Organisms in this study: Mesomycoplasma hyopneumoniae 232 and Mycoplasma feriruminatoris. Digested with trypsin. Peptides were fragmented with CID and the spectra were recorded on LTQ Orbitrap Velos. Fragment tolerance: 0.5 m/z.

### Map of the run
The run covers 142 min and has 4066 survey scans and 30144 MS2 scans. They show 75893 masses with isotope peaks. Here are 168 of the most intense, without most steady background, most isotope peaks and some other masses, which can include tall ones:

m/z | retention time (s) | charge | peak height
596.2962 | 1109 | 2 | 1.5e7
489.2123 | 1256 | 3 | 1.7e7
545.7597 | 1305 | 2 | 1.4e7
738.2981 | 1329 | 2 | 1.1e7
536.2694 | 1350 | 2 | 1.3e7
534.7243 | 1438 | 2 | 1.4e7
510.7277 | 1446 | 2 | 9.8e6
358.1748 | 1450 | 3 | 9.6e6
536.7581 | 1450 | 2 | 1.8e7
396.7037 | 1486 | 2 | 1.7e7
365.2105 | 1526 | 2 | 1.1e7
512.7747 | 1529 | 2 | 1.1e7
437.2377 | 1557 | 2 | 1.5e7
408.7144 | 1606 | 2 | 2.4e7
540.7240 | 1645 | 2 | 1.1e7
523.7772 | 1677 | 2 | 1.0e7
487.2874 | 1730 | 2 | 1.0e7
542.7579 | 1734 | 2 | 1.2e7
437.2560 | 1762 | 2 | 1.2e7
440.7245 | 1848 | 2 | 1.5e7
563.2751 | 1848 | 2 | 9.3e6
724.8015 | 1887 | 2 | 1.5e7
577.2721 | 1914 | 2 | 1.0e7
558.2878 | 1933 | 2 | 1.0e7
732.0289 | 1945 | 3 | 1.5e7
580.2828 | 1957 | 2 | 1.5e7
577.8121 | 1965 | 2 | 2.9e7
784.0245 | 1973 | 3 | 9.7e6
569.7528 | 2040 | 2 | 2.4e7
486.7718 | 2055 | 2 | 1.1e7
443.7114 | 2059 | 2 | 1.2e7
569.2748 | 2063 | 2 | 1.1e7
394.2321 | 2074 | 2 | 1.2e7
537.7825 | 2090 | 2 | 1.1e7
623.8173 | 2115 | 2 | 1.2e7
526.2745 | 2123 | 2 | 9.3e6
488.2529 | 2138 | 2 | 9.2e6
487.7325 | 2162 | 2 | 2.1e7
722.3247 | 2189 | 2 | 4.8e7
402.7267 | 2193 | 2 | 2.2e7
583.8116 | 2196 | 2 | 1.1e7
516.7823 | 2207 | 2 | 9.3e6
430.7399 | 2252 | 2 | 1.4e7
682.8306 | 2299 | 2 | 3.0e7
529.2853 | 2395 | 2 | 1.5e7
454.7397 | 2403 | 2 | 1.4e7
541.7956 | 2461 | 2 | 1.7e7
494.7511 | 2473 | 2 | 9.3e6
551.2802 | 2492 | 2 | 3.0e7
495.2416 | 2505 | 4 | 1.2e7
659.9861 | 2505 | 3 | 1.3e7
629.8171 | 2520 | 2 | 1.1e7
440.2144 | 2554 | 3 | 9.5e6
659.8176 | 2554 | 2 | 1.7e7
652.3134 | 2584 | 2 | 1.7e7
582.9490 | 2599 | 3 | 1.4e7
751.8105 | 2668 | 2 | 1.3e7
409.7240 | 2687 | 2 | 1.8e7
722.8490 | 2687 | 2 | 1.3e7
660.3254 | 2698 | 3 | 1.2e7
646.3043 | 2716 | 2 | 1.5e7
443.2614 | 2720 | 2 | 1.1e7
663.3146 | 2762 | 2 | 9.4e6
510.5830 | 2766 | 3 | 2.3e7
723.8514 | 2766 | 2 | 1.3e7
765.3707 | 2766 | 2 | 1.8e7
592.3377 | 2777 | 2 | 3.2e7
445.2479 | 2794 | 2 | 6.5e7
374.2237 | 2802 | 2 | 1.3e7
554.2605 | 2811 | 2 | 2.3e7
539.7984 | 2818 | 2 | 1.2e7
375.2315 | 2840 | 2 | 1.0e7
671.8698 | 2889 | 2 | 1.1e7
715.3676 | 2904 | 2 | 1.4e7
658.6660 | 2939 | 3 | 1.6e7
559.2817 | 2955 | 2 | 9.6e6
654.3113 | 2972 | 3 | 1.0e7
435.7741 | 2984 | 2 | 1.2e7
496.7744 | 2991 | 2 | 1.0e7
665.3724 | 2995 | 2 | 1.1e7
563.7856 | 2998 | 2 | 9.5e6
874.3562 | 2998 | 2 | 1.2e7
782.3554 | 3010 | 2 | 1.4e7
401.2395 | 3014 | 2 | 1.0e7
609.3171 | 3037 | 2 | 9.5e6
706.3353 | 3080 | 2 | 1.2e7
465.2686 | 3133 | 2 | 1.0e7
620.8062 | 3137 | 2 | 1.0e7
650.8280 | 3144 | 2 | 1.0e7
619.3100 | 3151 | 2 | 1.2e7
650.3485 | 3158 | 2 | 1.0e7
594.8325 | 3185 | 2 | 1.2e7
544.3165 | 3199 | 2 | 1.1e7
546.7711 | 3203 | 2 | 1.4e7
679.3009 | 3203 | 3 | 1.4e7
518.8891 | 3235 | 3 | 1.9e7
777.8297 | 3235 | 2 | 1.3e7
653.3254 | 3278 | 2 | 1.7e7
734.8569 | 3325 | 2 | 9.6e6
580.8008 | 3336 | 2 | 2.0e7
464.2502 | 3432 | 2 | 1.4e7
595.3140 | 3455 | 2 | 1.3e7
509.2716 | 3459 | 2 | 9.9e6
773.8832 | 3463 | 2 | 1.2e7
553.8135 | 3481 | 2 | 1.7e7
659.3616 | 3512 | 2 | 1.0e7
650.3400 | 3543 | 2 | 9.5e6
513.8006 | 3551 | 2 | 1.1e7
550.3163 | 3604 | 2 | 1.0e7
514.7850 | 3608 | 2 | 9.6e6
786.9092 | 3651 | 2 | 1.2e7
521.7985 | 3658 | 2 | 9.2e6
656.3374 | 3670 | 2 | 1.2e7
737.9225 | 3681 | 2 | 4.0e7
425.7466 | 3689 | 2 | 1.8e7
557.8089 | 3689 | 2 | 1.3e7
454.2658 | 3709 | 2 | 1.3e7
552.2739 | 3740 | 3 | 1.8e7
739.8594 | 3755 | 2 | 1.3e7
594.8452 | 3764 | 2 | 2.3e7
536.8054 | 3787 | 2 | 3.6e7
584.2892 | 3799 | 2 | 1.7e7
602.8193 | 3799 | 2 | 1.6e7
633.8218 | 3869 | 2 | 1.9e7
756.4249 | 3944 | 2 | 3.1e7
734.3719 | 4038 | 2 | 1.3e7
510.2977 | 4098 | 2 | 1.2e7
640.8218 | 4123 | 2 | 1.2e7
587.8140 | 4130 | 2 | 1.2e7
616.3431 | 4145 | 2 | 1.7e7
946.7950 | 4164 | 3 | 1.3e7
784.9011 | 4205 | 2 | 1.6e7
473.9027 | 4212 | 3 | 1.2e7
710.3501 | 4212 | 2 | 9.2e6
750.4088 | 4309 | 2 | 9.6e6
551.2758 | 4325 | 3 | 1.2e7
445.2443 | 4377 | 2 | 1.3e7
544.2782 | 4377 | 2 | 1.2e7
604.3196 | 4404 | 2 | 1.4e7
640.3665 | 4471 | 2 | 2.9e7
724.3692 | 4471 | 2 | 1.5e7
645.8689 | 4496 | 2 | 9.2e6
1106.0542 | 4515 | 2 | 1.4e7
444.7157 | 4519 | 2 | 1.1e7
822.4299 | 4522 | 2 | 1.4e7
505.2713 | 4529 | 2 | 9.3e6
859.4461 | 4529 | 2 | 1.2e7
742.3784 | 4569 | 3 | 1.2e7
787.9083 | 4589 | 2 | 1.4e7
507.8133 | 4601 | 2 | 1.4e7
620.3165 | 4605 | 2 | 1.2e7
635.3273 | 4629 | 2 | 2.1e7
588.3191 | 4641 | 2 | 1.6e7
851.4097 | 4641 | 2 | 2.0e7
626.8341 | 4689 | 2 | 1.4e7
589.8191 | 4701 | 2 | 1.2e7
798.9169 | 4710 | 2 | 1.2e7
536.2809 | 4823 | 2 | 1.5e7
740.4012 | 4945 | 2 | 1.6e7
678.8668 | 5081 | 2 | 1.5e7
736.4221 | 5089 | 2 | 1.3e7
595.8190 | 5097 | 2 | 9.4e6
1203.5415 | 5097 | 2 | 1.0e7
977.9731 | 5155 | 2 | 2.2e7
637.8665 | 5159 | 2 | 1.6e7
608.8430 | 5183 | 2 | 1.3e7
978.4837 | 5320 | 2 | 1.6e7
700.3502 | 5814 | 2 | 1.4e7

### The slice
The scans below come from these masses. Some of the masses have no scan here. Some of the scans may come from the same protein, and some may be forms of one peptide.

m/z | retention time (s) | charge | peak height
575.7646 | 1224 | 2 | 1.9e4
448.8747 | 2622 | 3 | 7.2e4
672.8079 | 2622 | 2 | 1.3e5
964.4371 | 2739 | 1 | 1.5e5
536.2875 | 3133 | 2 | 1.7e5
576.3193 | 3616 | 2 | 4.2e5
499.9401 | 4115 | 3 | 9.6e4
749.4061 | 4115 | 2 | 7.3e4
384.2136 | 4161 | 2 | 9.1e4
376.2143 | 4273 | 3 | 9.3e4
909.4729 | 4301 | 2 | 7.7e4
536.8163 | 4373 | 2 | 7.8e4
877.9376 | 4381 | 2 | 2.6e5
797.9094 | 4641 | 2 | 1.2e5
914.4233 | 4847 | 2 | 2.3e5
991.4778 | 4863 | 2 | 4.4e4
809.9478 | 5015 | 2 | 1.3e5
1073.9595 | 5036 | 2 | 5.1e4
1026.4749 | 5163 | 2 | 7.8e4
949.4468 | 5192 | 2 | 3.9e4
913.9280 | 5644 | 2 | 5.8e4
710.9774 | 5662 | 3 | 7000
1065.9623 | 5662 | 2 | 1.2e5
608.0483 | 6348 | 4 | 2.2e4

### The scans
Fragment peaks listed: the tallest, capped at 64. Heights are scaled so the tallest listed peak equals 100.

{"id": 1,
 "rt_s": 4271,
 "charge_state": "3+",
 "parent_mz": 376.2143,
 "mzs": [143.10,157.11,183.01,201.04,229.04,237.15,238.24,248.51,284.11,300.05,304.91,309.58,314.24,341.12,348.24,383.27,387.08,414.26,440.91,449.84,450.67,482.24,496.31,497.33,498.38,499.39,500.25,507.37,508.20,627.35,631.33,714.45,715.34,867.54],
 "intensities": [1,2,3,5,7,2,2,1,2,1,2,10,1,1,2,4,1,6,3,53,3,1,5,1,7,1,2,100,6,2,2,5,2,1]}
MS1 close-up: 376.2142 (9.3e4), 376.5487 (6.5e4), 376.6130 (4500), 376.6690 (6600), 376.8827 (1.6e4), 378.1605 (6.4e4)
Likeliest peptide: IDALSMIVHK
Posterior probability: 0.99
Fragment annotation:
m/z 507.37: y9++
m/z 449.84: y8++
m/z 229.04: b2
m/z 498.38: y9-H2O++
m/z 414.26: y7++
m/z 714.45: y6
m/z 496.31: y4
m/z 201.04: a2
m/z 383.27: y3
m/z 440.91: y8-H2O++
m/z 631.33: b6
m/z 715.34: y6 M+1
m/z 627.35: y5
m/z 500.25: b5
m/z 497.33: y4 M+1

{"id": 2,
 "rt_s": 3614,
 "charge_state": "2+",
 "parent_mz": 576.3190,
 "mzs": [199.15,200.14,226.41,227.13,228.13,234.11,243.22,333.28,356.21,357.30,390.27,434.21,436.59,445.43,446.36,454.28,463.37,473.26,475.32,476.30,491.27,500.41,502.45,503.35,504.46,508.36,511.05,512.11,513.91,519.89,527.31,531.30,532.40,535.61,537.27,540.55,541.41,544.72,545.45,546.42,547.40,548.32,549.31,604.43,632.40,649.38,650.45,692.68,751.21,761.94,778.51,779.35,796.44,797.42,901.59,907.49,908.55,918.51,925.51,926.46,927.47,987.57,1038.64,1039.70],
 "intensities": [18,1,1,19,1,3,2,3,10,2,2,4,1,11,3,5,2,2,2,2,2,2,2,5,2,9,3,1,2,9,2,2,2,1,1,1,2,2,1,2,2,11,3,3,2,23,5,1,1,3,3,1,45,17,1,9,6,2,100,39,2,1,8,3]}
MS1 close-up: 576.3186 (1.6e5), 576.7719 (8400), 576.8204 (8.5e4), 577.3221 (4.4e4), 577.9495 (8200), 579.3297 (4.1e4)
Likeliest peptide: ILEFTNTVSK
Posterior probability: 0.99
Fragment annotation:
m/z 925.51: y8
m/z 796.44: y7
m/z 926.46: y8 M+1
m/z 649.38: y6
m/z 227.13: b2
m/z 199.15: a2
m/z 797.42: y7 M+1
m/z 548.32: y5
m/z 356.21: b3
m/z 907.49: y8-H2O
m/z 519.89: y9++
m/z 1038.64: y9
m/z 650.45: y6 M+1
m/z 503.35: b4
m/z 454.28: y8-H2O++
m/z 434.21: y4
m/z 1039.70: y9 M+1
m/z 549.31: y5 M+1
m/z 234.11: y2
m/z 604.43: b5
m/z 333.28: y3
m/z 778.51: y7-H2O
m/z 475.32: a4
m/z 918.51: b8
m/z 531.30: y5-NH3
m/z 357.30: b3 M+1
m/z 779.35: y7-H2O M+1

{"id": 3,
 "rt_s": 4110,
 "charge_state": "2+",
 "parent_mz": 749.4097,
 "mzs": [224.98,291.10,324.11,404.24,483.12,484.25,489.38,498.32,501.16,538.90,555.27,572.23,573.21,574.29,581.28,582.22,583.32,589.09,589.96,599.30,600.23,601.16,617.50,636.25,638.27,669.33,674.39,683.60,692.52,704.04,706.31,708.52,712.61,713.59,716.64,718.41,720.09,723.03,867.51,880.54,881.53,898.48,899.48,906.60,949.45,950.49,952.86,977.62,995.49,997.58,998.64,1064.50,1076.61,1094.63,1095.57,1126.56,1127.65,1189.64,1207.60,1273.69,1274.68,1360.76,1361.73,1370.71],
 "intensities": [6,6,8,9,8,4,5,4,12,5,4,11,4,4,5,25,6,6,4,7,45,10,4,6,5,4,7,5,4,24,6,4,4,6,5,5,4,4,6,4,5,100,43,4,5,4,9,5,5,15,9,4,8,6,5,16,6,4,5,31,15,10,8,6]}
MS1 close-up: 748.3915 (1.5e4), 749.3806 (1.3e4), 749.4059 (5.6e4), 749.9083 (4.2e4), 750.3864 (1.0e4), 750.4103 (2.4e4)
Likeliest peptide: HSFEVPVQAVIGSK
Posterior probability: 0.99
Fragment annotation:
m/z 898.48: y9
m/z 600.23: b5
m/z 899.48: y9 M+1
m/z 1273.69: y12
m/z 582.22: b5-H2O
m/z 1126.56: y11
m/z 1274.68: y12 M+1
m/z 997.58: y10
m/z 501.16: b4
m/z 572.23: a5
m/z 601.16: b5 M+1
m/z 1360.76: y13
m/z 998.64: y10 M+1
m/z 404.24: y4
m/z 1361.73: y13 M+1
m/z 483.12: b4-H2O
m/z 1076.61: b10-H2O
m/z 1127.65: y11 M+1
m/z 224.98: b2
m/z 291.10: y3
m/z 583.32: b5-H2O M+1
m/z 1094.63: b10
m/z 881.53: y9-NH3
m/z 995.49: b9
m/z 1207.60: b11
m/z 574.29: y6
m/z 1189.64: b11-H2O
m/z 669.33: a6
m/z 880.54: y9-H2O

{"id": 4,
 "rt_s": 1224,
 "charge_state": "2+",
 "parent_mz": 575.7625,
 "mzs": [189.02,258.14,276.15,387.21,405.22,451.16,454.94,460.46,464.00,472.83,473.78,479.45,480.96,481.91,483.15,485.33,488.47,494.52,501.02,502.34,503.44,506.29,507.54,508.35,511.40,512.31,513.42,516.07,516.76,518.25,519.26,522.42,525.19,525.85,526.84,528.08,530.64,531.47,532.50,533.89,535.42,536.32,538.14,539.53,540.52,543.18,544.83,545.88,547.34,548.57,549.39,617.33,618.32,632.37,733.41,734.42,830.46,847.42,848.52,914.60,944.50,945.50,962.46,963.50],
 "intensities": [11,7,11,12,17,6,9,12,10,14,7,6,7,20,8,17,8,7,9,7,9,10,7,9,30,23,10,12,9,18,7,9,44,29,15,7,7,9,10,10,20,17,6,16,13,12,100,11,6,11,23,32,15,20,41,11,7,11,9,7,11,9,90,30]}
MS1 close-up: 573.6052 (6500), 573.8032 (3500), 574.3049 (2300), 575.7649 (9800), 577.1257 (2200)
Likeliest peptide: TSN[Deamidated]NTNLEEK
Posterior probability: 0.60
Other possibilities: TSNN[Deamidated]TNLEEK (0.35)
Too few site-determining ions to place the modification firmly.
Fragment annotation, assuming the first:
m/z 962.46: y8
m/z 525.19: y9++
m/z 733.41: y6
m/z 963.50: y8 M+1
m/z 481.91: y8++
m/z 632.37: y5
m/z 518.25: y4
m/z 405.22: y3
m/z 387.21: y3-H2O
m/z 276.15: y2 or a3
m/z 847.42: y7
m/z 189.02: b2
m/z 734.42: y6 M+1
m/z 258.14: y2-H2O
m/z 502.34: b5-NH3
m/z 519.26: b5
m/z 830.46: y7-NH3

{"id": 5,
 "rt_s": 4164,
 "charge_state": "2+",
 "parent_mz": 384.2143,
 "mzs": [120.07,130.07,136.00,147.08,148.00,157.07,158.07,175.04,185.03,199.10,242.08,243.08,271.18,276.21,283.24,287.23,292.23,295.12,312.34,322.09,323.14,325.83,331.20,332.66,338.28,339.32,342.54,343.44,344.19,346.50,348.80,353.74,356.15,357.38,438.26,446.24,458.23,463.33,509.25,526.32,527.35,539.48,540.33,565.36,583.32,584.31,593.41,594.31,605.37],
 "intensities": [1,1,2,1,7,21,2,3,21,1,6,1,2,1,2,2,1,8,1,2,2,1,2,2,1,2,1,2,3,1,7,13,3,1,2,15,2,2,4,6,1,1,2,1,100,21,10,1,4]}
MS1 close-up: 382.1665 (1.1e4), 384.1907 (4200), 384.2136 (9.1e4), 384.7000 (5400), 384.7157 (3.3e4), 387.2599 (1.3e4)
Likeliest peptide: ALGFGFR
Posterior probability: 0.85
Fragment annotation:
m/z 583.32: y5
m/z 157.07: a2 or y1-H2O
m/z 584.31: y5 M+1
m/z 185.03: b2
m/z 446.24: b5
m/z 593.41: b6
m/z 348.80: y6++
m/z 242.08: b3
m/z 526.32: y4
m/z 509.25: y4-NH3
m/z 175.04: y1
m/z 594.31: b6 M+1
m/z 527.35: y4 M+1

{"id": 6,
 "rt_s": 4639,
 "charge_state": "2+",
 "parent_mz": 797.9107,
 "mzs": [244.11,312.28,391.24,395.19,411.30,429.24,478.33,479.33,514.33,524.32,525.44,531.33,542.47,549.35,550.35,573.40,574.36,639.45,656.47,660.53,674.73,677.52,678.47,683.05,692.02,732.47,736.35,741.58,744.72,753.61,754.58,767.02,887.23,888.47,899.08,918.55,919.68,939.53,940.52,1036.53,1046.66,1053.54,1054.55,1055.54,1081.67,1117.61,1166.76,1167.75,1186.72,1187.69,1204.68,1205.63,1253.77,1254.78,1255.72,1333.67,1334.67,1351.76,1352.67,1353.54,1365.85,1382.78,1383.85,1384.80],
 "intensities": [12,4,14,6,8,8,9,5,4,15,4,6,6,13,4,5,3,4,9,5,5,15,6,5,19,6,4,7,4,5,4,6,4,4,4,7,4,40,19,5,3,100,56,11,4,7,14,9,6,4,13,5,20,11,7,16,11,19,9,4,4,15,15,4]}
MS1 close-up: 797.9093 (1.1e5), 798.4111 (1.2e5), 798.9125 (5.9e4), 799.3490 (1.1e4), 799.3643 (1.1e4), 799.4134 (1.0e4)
Likeliest peptide: IVESINFDQASFPK
Posterior probability: 0.99
Fragment annotation:
m/z 1053.54: y9
m/z 1054.55: y9 M+1
m/z 939.53: y8
m/z 1253.77: y11
m/z 1351.76: b12
m/z 692.02: y12++
m/z 940.52: y8 M+1
m/z 1333.67: b12-H2O
m/z 524.32: b5-H2O
m/z 1382.78: y12
m/z 677.52: y6
m/z 1383.85: y12 M+1
m/z 391.24: y3
m/z 1166.76: y10
m/z 1204.68: b11
m/z 549.35: y5
m/z 244.11: y2
m/z 1254.78: y11 M+1
m/z 478.33: y4
m/z 1352.67: b12 M+1
m/z 1167.75: y10 M+1
m/z 656.47: b6
m/z 411.30: b4-H2O
m/z 429.24: b4
m/z 1117.61: b10
m/z 741.58: y13++
m/z 918.55: b8
m/z 1186.72: b11-H2O
m/z 542.47: b5
m/z 531.33: y5-H2O
m/z 678.47: y6 M+1
m/z 732.47: y13-H2O++
m/z 1205.63: b11 M+1
m/z 1036.53: y9-NH3
m/z 919.68: b8 M+1
m/z 525.44: b5-H2O M+1
m/z 514.33: a5
m/z 639.45: b6-NH3
m/z 550.35: y5 M+1
m/z 1046.66: b9

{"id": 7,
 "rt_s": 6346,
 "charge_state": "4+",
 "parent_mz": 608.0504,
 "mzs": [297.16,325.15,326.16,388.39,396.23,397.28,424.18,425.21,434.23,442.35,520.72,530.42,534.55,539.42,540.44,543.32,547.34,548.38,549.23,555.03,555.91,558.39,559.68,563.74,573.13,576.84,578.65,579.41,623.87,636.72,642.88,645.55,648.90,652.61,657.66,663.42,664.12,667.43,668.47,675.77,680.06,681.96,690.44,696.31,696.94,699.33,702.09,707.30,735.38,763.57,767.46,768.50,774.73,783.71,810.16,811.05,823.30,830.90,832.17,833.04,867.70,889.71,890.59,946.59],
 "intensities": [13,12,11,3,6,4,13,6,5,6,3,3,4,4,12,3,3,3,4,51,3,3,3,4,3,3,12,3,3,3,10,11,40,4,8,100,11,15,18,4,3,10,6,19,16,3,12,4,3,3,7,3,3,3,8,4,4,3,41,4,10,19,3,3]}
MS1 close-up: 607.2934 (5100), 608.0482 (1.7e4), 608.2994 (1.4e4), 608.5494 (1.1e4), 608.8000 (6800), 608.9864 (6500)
Likeliest peptide: no reliable match

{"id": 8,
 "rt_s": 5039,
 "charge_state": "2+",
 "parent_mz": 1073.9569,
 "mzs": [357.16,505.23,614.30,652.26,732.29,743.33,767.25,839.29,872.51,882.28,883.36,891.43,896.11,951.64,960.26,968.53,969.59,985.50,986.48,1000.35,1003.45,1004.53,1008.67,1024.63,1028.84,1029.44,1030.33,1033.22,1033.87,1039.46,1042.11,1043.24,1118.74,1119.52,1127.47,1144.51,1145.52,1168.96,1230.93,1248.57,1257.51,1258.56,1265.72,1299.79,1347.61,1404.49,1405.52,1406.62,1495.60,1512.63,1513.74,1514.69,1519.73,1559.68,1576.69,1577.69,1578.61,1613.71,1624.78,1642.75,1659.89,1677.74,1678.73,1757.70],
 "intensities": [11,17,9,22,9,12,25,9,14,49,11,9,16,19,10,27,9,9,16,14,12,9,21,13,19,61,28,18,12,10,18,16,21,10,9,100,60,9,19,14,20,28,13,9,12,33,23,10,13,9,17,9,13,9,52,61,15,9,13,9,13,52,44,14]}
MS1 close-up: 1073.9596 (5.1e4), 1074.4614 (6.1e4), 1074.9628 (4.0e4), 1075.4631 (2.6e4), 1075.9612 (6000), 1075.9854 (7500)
Likeliest peptide: INELTGDM[Oxidation]IDFDDFDNEK
Posterior probability: 0.99
Fragment annotation:
m/z 1144.51: y9
m/z 1029.44: y8
m/z 1577.69: y13 M+1
m/z 1145.52: y9 M+1
m/z 1677.74: y14
m/z 1576.69: y13
m/z 882.28: y7
m/z 1678.73: y14 M+1
m/z 1404.49: y11
m/z 1030.33: y8 M+1
m/z 767.25: y6
m/z 1405.52: y11 M+1
m/z 652.26: y5
m/z 1257.51: y10
m/z 505.23: y4
m/z 986.48: b9-NH3
m/z 896.11: y15++
m/z 872.51: b8-H2O
m/z 1248.57: b11-NH3
m/z 1757.70: b15
m/z 1495.60: b13
m/z 1265.72: b11
m/z 1624.78: b14-H2O
m/z 1519.73: y12
m/z 1003.45: b9
m/z 743.33: b7
m/z 883.36: y7 M+1
m/z 357.16: b3
m/z 1559.68: y13-NH3
m/z 1127.47: y9-NH3
m/z 985.50: b9-H2O
m/z 1642.75: b14
m/z 839.29: y14++
m/z 1004.53: b9 M+1

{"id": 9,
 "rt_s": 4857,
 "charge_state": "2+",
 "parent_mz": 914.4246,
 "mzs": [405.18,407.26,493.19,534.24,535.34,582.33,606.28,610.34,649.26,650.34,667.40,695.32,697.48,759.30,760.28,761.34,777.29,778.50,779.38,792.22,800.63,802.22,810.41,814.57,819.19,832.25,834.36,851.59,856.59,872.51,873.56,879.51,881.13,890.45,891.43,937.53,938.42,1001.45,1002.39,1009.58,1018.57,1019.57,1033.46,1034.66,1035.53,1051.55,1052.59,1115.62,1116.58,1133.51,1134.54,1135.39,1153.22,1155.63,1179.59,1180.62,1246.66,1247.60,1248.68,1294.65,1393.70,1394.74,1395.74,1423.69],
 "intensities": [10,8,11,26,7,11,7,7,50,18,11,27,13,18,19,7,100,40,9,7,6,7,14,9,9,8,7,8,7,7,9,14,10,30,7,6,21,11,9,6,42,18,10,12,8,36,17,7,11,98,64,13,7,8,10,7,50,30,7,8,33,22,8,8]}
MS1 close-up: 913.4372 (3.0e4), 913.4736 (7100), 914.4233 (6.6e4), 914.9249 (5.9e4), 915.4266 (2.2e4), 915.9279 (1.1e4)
Likeliest peptide: AEAYFLDQIQDEETR
Posterior probability: 0.99
Fragment annotation:
m/z 777.29: y6
m/z 1133.51: y9
m/z 1134.54: y9 M+1
m/z 649.26: y5
m/z 1246.66: y10
m/z 1018.57: y8
m/z 1051.55: b9
m/z 1393.70: y11
m/z 890.45: y7
m/z 1247.60: y10 M+1
m/z 695.32: b6
m/z 534.24: y4
m/z 1394.74: y11 M+1
m/z 938.42: b8
m/z 760.28: y6-NH3
m/z 1019.57: y8 M+1
m/z 650.34: y5 M+1
m/z 759.30: y6-H2O
m/z 1052.59: b9 M+1
m/z 810.41: b7
m/z 697.48: y11++
m/z 1116.58: y9-NH3
m/z 1001.45: y8-NH3
m/z 582.33: b5
m/z 667.40: a6
m/z 405.18: y3
m/z 1179.59: b10
m/z 1033.46: b9-H2O
m/z 814.57: y13++
m/z 1002.39: y8-NH3 M+1
m/z 1423.69: b12
m/z 1294.65: b11
m/z 407.26: a4
m/z 1115.62: y9-H2O
m/z 872.51: y7-H2O
m/z 891.43: y7 M+1
m/z 761.34: y6-NH3 M+1
m/z 535.34: y4 M+1
m/z 1180.62: b10 M+1

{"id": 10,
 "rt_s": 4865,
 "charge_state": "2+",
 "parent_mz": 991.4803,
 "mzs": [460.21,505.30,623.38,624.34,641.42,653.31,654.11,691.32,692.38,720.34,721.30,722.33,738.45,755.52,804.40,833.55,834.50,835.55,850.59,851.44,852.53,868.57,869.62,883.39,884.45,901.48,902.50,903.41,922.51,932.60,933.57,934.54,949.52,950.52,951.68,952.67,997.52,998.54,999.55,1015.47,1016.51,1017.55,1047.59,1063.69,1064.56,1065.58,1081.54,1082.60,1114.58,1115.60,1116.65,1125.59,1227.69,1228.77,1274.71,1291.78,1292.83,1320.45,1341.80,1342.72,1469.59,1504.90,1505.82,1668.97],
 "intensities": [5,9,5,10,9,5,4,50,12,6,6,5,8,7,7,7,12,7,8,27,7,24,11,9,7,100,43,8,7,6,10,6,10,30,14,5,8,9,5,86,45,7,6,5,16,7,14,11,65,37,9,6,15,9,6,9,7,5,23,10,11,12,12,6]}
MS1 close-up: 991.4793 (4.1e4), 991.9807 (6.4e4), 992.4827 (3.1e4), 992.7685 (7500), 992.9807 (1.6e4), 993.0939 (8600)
Likeliest peptide: NLSYYNIVNPIGEDNEK
Posterior probability: 0.99
Fragment annotation:
m/z 901.48: y8
m/z 1015.47: y9
m/z 1114.58: y10
m/z 691.32: y6
m/z 1016.51: y9 M+1
m/z 902.50: y8 M+1
m/z 1115.60: y10 M+1
m/z 950.52: b8-NH3
m/z 851.44: b7-NH3
m/z 868.57: b7
m/z 1341.80: y12
m/z 1064.56: b9-NH3
m/z 1227.69: y11
m/z 951.68: b8-NH3 M+1
m/z 1081.54: b9
m/z 692.38: y6 M+1
m/z 834.50: y14++
m/z 1505.82: y13 M+1
m/z 1504.90: y13
m/z 869.62: b7 M+1
m/z 1082.60: b9 M+1
m/z 949.52: b8-H2O
m/z 624.34: b5-NH3
m/z 1342.72: y12 M+1
m/z 1291.78: b11
m/z 641.42: b5
m/z 1228.77: y11 M+1
m/z 505.30: y4
m/z 998.54: y9-NH3
m/z 883.39: y8-H2O
m/z 850.59: b7-H2O
m/z 997.52: y9-H2O
m/z 738.45: b6-NH3
m/z 1065.58: b9-NH3 M+1
m/z 804.40: y7
m/z 852.53: b7-NH3 M+1
m/z 1292.83: b11 M+1
m/z 755.52: b6
m/z 1274.71: b11-NH3
m/z 623.38: b5-H2O
m/z 999.55: y9-NH3 M+1
m/z 460.21: b4-H2O
m/z 1063.69: b9-H2O

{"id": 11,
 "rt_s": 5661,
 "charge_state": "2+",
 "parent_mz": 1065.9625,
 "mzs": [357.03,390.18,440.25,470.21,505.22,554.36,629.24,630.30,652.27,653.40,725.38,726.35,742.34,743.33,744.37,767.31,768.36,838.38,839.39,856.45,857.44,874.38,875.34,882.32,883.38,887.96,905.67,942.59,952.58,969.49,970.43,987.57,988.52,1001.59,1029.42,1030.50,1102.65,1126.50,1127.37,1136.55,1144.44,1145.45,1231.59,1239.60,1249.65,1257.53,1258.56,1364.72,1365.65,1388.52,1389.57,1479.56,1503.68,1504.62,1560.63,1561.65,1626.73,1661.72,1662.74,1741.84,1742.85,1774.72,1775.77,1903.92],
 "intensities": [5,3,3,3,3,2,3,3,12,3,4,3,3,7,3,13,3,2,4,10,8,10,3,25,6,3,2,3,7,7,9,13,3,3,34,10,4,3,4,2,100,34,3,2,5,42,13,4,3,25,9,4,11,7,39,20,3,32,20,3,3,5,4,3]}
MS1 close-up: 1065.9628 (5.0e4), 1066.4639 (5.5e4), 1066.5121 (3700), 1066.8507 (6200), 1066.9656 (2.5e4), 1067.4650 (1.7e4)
Compared with scan 8, the neutral mass is about 15.99 Da lighter. The peaks in common include that scan's b7, y4, y5, y6, y7, y8, y9 and y10. Moved by the same mass: scan 8's b9 to 987.57, b11 to 1249.65, b13 to 1479.56, b14 to 1626.73, b15 to 1741.84.
Likeliest peptide: INELTGDMIDFDDFDNEK
Posterior probability: 0.99
Fragment annotation:
m/z 1144.44: y9
m/z 1257.53: y10
m/z 1560.63: y13
m/z 1029.42: y8
m/z 1145.45: y9 M+1
m/z 1661.72: y14
m/z 882.32: y7
m/z 1388.52: y11
m/z 1662.74: y14 M+1
m/z 1561.65: y13 M+1
m/z 1258.56: y10 M+1
m/z 767.31: y6
m/z 987.57: b9
m/z 652.27: y5
m/z 1503.68: y12
m/z 1030.50: y8 M+1
m/z 874.38: b8
m/z 856.45: b8-H2O
m/z 970.43: b9-NH3
m/z 1389.57: y11 M+1
m/z 952.58: y16++
m/z 1504.62: y12 M+1
m/z 969.49: b9-H2O
m/z 743.33: b7
m/z 883.38: y7 M+1
m/z 1774.72: y15
m/z 357.03: b3
m/z 1249.65: b11
m/z 1102.65: b10
m/z 1127.37: y9-NH3
m/z 1775.77: y15 M+1
m/z 1364.72: b12
m/z 1479.56: b13
m/z 725.38: b7-H2O
m/z 1903.92: y16
m/z 629.24: y10++
m/z 768.36: y6 M+1
m/z 988.52: b9 M+1
m/z 470.21: b4
m/z 505.22: y4
m/z 875.34: b8 M+1
m/z 1126.50: y9-H2O
m/z 1742.85: b15 M+1
m/z 1365.65: b12 M+1
m/z 744.37: b7 M+1
m/z 1231.59: b11-H2O
m/z 1626.73: b14
m/z 390.18: y3
m/z 887.96: y15++
m/z 1741.84: b15
m/z 653.40: y5 M+1
m/z 554.36: b5-NH3
m/z 1239.60: y10-H2O

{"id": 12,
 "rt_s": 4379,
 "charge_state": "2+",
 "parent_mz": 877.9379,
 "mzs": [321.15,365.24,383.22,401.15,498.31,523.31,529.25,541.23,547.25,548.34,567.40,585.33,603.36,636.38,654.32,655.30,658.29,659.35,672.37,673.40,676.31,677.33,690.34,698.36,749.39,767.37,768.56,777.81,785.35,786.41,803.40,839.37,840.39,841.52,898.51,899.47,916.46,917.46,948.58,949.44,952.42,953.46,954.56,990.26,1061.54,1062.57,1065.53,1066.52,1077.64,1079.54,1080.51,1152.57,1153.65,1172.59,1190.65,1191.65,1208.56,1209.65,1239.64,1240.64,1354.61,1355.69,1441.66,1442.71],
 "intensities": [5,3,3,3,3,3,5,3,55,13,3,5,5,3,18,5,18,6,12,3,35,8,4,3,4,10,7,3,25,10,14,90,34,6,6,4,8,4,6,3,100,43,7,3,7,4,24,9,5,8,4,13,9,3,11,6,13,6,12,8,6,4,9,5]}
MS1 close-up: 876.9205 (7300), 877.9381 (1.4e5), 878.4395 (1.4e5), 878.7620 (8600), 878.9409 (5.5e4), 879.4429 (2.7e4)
Likeliest peptide: ISLSDSSIIYEPESSK
Posterior probability: 0.99
Fragment annotation:
m/z 952.42: y8
m/z 839.37: y7
m/z 547.25: y5
m/z 953.46: y8 M+1
m/z 676.31: y6
m/z 840.39: y7 M+1
m/z 785.35: b8-H2O
m/z 1065.53: y9
m/z 658.29: y6-H2O
m/z 803.40: b8
m/z 1208.56: b11
m/z 1152.57: y10
m/z 548.34: y5 M+1
m/z 1239.64: y11
m/z 672.37: b7-H2O
m/z 1190.65: b11-H2O
m/z 786.41: b8-H2O M+1
m/z 1441.66: y13
m/z 1066.52: y9 M+1
m/z 1153.65: y10 M+1
m/z 1240.64: y11 M+1
m/z 1079.54: b10
m/z 916.46: b9
m/z 677.33: y6 M+1
m/z 1061.54: b10-H2O
m/z 1209.65: b11 M+1
m/z 898.51: b9-H2O
m/z 1191.65: b11-H2O M+1
m/z 1354.61: y12
m/z 321.15: y3
m/z 1442.71: y13 M+1
m/z 585.33: b6-H2O
m/z 529.25: y5-H2O
m/z 603.36: b6
m/z 690.34: b7
m/z 1080.51: b10 M+1
m/z 1355.69: y12 M+1
m/z 917.46: b9 M+1
m/z 673.40: b7-H2O M+1
m/z 498.31: b5-H2O
m/z 401.15: b4
m/z 383.22: b4-H2O

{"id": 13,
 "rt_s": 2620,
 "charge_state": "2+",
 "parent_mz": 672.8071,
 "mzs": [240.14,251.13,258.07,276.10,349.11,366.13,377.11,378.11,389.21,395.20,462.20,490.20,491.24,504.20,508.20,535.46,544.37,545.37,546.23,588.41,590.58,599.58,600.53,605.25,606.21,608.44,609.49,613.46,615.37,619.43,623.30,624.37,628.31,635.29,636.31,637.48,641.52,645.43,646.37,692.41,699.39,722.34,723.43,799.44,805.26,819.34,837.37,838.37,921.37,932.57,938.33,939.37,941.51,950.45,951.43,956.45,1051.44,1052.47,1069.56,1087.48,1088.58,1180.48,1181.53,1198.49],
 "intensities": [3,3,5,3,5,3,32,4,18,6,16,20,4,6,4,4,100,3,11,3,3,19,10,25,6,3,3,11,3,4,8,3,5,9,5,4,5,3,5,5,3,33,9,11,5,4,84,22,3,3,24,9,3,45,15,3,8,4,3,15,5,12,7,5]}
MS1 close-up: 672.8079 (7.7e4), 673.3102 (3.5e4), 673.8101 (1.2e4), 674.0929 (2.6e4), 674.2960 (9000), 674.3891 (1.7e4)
Likeliest peptide: EQHLDSMDLEK
Posterior probability: 0.99
Fragment annotation:
m/z 544.37: y9++
m/z 837.37: y7
m/z 950.45: y8
m/z 722.34: y6
m/z 377.11: b3-H2O
m/z 605.25: b5-H2O
m/z 938.33: b8-H2O
m/z 838.37: y7 M+1
m/z 490.20: b4-H2O
m/z 389.21: y3
m/z 1087.48: y9
m/z 951.43: y8 M+1
m/z 1180.48: b10-H2O
m/z 723.43: y6 M+1
m/z 635.29: y5
m/z 1051.44: b9-H2O
m/z 623.30: b5
m/z 504.20: y4
m/z 395.20: b3
m/z 692.41: b6-H2O
m/z 1088.58: y9 M+1
m/z 1198.49: b10
m/z 258.07: b2
m/z 636.31: y5 M+1
m/z 508.20: b4
m/z 819.34: y7-H2O
m/z 956.45: b8
m/z 608.44: y10++
m/z 240.14: b2-H2O
m/z 624.37: b5 M+1
m/z 276.10: y2

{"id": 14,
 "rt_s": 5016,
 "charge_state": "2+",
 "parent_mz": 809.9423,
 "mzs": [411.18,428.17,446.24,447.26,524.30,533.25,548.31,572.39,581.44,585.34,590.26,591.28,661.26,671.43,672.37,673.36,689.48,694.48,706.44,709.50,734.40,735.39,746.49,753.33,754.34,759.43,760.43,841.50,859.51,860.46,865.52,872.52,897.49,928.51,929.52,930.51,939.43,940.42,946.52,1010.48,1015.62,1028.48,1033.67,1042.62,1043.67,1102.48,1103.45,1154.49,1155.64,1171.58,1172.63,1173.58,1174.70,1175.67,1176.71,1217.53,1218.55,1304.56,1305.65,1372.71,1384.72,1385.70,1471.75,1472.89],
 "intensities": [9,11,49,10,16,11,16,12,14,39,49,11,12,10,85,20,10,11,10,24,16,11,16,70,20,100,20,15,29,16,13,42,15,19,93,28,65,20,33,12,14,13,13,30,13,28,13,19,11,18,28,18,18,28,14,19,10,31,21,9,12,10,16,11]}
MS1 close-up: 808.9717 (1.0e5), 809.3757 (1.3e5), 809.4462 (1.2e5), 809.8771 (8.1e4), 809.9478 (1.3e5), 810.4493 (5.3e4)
Likeliest peptide: FSVIELGISSPNQVK as its M+1 isotope
Posterior probability: 0.90
Fragment annotation:
m/z 759.43: y7
m/z 929.52: y9
m/z 672.37: y6
m/z 872.52: y8
m/z 585.34: y5
m/z 946.52: b9
m/z 1042.62: y10
m/z 859.51: b8
m/z 930.51: y9 M+1
m/z 760.43: y7 M+1
m/z 673.36: y6 M+1
m/z 928.51: b9-H2O
m/z 1171.58: y11
m/z 1471.75: b14
m/z 746.49: b7
m/z 548.31: a5
m/z 860.46: b8 M+1
m/z 841.50: b8-H2O
m/z 1015.62: b10-H2O
m/z 1033.67: b10
m/z 1043.67: y10 M+1
m/z 1472.89: b14 M+1
m/z 671.43: b6-H2O
m/z 689.48: b6
m/z 447.26: b4
m/z 1372.71: b13

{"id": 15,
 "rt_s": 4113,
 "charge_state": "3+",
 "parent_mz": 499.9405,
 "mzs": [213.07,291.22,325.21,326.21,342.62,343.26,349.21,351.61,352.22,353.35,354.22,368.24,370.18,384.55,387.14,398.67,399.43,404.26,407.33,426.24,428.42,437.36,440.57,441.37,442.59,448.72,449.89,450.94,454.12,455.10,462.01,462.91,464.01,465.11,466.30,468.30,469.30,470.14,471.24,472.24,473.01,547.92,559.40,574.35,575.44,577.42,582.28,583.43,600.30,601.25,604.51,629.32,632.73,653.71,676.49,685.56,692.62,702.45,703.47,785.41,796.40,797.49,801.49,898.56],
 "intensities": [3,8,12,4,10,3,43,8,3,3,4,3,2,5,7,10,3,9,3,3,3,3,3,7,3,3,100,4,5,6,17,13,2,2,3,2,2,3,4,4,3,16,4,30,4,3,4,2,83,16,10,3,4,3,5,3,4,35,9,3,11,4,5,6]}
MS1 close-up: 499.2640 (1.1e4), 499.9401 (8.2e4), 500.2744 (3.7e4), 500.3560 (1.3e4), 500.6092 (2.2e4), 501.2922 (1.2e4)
Same neutral mass as scan 3, at another charge and at about the same time. Recurring here: that scan's b5, y3, y4, y6 and y9.
Likeliest peptide: HSFEVPVQAVIGSK
Posterior probability: 0.99
Fragment annotation:
m/z 449.89: y9++
m/z 600.30: b5
m/z 349.21: b6++
m/z 702.45: y7
m/z 574.35: y6
m/z 601.25: b5 M+1
m/z 547.92: b10++
m/z 796.40: b7
m/z 398.67: b7++
m/z 604.51: b11++
m/z 342.62: y7-H2O++
m/z 404.26: y4
m/z 703.47: y7 M+1
m/z 291.22: y3
m/z 898.56: y9
m/z 676.49: b13++
m/z 801.49: y8
m/z 575.44: y6 M+1
m/z 354.22: b3-H2O
m/z 582.28: b5-H2O
m/z 797.49: b7 M+1

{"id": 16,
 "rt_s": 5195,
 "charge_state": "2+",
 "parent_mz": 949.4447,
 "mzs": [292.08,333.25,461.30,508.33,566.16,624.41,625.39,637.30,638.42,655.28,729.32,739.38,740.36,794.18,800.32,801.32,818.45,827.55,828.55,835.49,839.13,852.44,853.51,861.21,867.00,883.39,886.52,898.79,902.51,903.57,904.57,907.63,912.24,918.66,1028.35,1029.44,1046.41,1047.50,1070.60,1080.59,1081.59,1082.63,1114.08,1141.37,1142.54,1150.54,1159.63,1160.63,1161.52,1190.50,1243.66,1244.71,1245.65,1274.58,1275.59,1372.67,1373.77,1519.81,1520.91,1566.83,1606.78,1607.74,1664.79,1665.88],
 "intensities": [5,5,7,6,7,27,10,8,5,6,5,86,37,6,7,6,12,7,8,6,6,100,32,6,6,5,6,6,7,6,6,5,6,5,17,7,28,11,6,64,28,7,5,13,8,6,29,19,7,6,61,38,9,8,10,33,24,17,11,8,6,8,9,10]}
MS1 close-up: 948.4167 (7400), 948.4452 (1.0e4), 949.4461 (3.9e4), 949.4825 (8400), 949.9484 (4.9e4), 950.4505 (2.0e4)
Likeliest peptide: GYASFEYEVIDYQVSK
Posterior probability: 0.99
Fragment annotation:
m/z 852.44: y7
m/z 739.38: y6
m/z 1080.59: y9
m/z 1243.66: y10
m/z 1244.71: y10 M+1
m/z 740.36: y6 M+1
m/z 1372.67: y11
m/z 853.51: y7 M+1
m/z 1159.63: b10
m/z 1081.59: y9 M+1
m/z 1046.41: b9
m/z 624.41: y5
m/z 1373.77: y11 M+1
m/z 1160.63: b10 M+1
m/z 1028.35: b9-H2O
m/z 1519.81: y12
m/z 818.45: b7
m/z 1047.50: b9 M+1
m/z 1520.91: y12 M+1
m/z 625.39: y5 M+1
m/z 1665.88: b14 M+1
m/z 1664.79: b14
m/z 1274.58: b11
m/z 637.30: b6-H2O
m/z 1029.44: b9-H2O M+1
m/z 461.30: y4
m/z 800.32: b7-H2O
m/z 508.33: b5-H2O
m/z 655.28: b6
m/z 1606.78: y13
m/z 835.49: y7-NH3
m/z 333.25: y3
m/z 292.08: b3

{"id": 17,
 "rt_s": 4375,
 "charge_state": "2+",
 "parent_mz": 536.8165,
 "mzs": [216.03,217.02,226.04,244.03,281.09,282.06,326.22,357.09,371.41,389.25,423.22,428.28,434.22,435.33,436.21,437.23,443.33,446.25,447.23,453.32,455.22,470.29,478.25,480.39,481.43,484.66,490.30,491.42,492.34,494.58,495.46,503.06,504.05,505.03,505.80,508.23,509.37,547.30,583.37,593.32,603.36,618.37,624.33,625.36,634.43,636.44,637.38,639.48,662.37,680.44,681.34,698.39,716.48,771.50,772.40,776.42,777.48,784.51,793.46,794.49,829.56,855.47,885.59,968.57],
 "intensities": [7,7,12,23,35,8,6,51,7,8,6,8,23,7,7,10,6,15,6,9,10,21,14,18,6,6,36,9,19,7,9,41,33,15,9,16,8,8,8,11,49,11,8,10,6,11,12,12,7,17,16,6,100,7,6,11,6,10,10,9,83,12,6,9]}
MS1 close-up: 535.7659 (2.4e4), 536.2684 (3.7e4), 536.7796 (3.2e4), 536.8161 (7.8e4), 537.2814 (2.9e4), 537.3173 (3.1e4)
Likeliest peptide: NEILLTELK
Posterior probability: 0.99
Fragment annotation:
m/z 716.48: y6
m/z 829.56: y7
m/z 357.09: b3
m/z 603.36: y5
m/z 490.30: y4
m/z 244.03: b2
m/z 470.29: b4
m/z 226.04: b2-H2O
m/z 491.42: y4 M+1
m/z 453.32: b4-NH3
m/z 583.37: b5
m/z 389.25: y3
m/z 216.03: a2
m/z 698.39: y6-H2O

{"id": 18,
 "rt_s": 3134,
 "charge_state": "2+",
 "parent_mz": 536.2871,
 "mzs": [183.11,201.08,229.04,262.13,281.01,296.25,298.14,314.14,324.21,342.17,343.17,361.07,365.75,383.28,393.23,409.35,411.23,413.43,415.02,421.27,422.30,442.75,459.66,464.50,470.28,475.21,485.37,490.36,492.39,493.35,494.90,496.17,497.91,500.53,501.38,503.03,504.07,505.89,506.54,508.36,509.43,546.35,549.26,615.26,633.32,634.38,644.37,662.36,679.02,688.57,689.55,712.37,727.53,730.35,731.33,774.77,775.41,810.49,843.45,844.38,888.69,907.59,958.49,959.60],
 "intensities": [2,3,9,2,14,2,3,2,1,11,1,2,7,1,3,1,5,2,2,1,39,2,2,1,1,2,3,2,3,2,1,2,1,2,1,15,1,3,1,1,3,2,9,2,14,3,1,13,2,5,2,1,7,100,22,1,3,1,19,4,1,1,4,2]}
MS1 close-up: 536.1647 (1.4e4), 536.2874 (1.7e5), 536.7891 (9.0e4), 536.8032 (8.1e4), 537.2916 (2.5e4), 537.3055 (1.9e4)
Likeliest peptide: IDLPSANVDK
Posterior probability: 0.99
Fragment annotation:
m/z 730.35: y7
m/z 422.30: y8++
m/z 731.33: y7 M+1
m/z 843.45: y8
m/z 633.32: y6
m/z 342.17: b3
m/z 229.04: b2
m/z 365.75: y7++
m/z 411.23: a4
m/z 844.38: y8 M+1
m/z 958.49: y9
m/z 201.08: a2
m/z 634.38: y6 M+1
m/z 546.35: y5
m/z 475.21: y4
m/z 959.60: y9 M+1

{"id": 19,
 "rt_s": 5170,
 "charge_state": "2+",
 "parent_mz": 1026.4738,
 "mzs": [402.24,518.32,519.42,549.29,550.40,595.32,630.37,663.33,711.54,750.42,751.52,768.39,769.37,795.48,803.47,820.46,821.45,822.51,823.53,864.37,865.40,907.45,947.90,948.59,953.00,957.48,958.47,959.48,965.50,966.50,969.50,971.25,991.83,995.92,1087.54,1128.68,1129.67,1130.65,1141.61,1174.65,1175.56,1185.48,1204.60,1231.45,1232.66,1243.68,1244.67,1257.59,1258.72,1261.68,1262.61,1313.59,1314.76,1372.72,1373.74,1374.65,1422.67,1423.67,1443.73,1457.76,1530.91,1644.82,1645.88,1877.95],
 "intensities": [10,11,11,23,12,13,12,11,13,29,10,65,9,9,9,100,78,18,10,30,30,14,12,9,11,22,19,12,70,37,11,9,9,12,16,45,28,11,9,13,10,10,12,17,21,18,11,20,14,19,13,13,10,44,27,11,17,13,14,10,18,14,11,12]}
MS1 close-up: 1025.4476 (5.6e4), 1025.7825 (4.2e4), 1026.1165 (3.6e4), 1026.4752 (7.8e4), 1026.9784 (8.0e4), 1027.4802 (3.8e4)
Likeliest peptide: FFINSADEYTNSNFLNR
Posterior probability: 0.99
Fragment annotation:
m/z 965.50: y8
m/z 1128.68: y9
m/z 1372.72: y11
m/z 966.50: y8 M+1
m/z 864.37: y7
m/z 750.42: y6
m/z 1129.67: y9 M+1
m/z 1373.74: y11 M+1
m/z 549.29: y4
m/z 1257.59: y10
m/z 1087.54: b9
m/z 907.45: b8-NH3
m/z 1443.73: y12
m/z 1258.72: y10 M+1
m/z 1644.82: y14
m/z 1877.95: b16
m/z 953.00: y16++
m/z 1645.88: y14 M+1
m/z 663.33: y5 or b6-NH3
m/z 402.24: y3
m/z 751.52: y6 M+1
m/z 795.48: b7

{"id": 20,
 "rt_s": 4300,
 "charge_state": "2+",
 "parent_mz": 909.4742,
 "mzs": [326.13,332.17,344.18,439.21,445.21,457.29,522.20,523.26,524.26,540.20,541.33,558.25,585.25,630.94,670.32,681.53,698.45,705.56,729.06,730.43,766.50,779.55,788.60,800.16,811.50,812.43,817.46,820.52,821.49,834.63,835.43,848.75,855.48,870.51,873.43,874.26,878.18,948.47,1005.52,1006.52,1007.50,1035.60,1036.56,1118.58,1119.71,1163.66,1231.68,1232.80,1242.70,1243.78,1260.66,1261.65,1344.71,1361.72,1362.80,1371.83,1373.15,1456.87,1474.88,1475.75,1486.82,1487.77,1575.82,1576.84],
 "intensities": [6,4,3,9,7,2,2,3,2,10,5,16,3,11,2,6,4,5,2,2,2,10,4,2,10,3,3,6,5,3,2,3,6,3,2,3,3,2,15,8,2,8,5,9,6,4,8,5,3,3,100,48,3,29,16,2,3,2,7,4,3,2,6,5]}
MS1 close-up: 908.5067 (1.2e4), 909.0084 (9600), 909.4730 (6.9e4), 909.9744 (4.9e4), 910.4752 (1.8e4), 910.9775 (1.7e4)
Likeliest peptide: NQTLTPQSQDFLLGQK
Posterior probability: 0.99
Fragment annotation:
m/z 1260.66: y11
m/z 1261.65: y11 M+1
m/z 1361.72: y12
m/z 558.25: b5 or y5
m/z 1362.80: y12 M+1
m/z 630.94: y11++
m/z 540.20: b5-H2O
m/z 779.55: y14-H2O++
m/z 439.21: b4-H2O
m/z 1035.60: y9
m/z 1474.88: y13
m/z 445.21: y4
m/z 1575.82: y14
m/z 326.13: b3-H2O
m/z 681.53: y12++
m/z 820.52: y7
m/z 1036.56: y9 M+1
m/z 705.56: y6
m/z 1576.84: y14 M+1
m/z 1163.66: y10
m/z 332.17: y3
m/z 788.60: y14++
m/z 1475.75: y13 M+1
m/z 344.18: b3
m/z 1344.71: y12-NH3
m/z 1486.82: b13
m/z 870.51: b8
m/z 1487.77: b13 M+1
m/z 948.47: y8
m/z 457.29: b4
m/z 766.50: b7-NH3
m/z 1456.87: y13-H2O

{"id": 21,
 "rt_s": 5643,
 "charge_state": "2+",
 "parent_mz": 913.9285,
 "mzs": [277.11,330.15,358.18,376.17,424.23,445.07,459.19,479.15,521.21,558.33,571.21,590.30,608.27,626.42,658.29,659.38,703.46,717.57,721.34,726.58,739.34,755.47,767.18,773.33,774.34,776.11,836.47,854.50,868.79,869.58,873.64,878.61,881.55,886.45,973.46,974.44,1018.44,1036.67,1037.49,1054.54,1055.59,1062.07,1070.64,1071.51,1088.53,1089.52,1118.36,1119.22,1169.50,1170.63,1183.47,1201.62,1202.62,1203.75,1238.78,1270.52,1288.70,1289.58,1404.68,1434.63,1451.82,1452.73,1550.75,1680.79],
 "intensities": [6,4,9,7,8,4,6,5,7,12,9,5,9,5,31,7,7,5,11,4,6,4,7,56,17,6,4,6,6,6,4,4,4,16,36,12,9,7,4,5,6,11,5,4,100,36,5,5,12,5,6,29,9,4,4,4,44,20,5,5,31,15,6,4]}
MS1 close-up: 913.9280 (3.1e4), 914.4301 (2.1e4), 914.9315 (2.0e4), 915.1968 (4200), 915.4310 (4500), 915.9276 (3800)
Likeliest peptide: EFVYSIDSLDSFNYK
Posterior probability: 0.99
Fragment annotation:
m/z 1088.53: y9
m/z 773.33: y6
m/z 1288.70: y11
m/z 1089.52: y9 M+1
m/z 973.46: y8
m/z 1451.82: y12
m/z 658.29: y5
m/z 1201.62: y10
m/z 1289.58: y11 M+1
m/z 774.34: y6 M+1
m/z 886.45: y7
m/z 1452.73: y12 M+1
m/z 1169.50: b10
m/z 974.44: y8 M+1
m/z 721.34: b6-H2O
m/z 358.18: b3-H2O
m/z 1202.62: y10 M+1
m/z 608.27: b5-H2O
m/z 571.21: y4
m/z 424.23: y3
m/z 521.21: b4-H2O
m/z 376.17: b3
m/z 659.38: y5 M+1
m/z 854.50: b7
m/z 776.11: y13++
m/z 739.34: b6
m/z 1550.75: y13
m/z 277.11: b2
m/z 626.42: b5
m/z 1054.54: b9
m/z 1170.63: b10 M+1
m/z 1434.63: y12-NH3
m/z 726.58: y12++
m/z 1270.52: y11-H2O
m/z 755.47: y6-H2O
m/z 836.47: b7-H2O

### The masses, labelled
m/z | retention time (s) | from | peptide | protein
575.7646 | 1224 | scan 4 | TSN[Deamidated]NTNLEEK (site uncertain) | mhp263
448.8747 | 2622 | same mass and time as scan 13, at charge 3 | EQHLDSMDLEK | lepA
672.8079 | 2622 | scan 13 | EQHLDSMDLEK | lepA
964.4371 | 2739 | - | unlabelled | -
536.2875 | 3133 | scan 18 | IDLPSANVDK | lepA
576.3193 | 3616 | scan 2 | ILEFTNTVSK | lepA
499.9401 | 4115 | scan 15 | HSFEVPVQAVIGSK | lepA
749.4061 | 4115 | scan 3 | HSFEVPVQAVIGSK | lepA
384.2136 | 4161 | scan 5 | ALGFGFR | lepA
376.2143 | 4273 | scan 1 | IDALSMIVHK | lepA
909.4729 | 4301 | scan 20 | NQTLTPQSQDFLLGQK | mhp681
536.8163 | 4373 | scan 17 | NEILLTELK | mhp681
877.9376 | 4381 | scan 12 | ISLSDSSIIYEPESSK | lepA
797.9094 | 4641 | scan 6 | IVESINFDQASFPK | ftsZ
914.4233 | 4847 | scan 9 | AEAYFLDQIQDEETR | mhp263
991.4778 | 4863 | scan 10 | NLSYYNIVNPIGEDNEK | mhp681
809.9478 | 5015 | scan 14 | FSVIELGISSPNQVK as its M+1 isotope | lepA
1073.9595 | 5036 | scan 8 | INELTGDM[Oxidation]IDFDDFDNEK | mhp263
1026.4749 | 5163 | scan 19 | FFINSADEYTNSNFLNR | ftsZ
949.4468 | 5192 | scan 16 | GYASFEYEVIDYQVSK | lepA
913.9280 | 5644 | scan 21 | EFVYSIDSLDSFNYK | mhp263
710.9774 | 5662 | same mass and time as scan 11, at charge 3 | INELTGDMIDFDDFDNEK | mhp263
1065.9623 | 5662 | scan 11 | INELTGDMIDFDDFDNEK | mhp263
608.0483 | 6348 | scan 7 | unlabelled | -

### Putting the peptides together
- Scans 1, 2, 3, 5, 12, 13, 14, 15, 16 and 18: 9 peptides of Elongation factor 4 (lepA, Q9ZHZ8, Mesomycoplasma hyopneumoniae). These scans cover residues 26-35, 40-50, 130-139, 230-244, 315-337, 463-478, 491-500 and 521-534 of its 598 residues.
- Scans 4, 8, 9, 11 and 21: 4 peptides of Uncharacterized protein (mhp263, Q601D9, Mesomycoplasma hyopneumoniae). These scans cover residues 35-49, 55-69, 231-240 and 252-269 of its 275 residues.
- Scans 6 and 19: 2 peptides of Cell division protein (ftsZ, Q600P8, Mesomycoplasma hyopneumoniae). These scans cover residues 19-49 of its 327 residues.
- Scans 10, 17 and 20: 3 peptides of Lipoprotein (mhp681, Q5ZZM6, Mesomycoplasma hyopneumoniae). These scans cover residues 179-187, 221-237 and 529-544 of its 561 residues.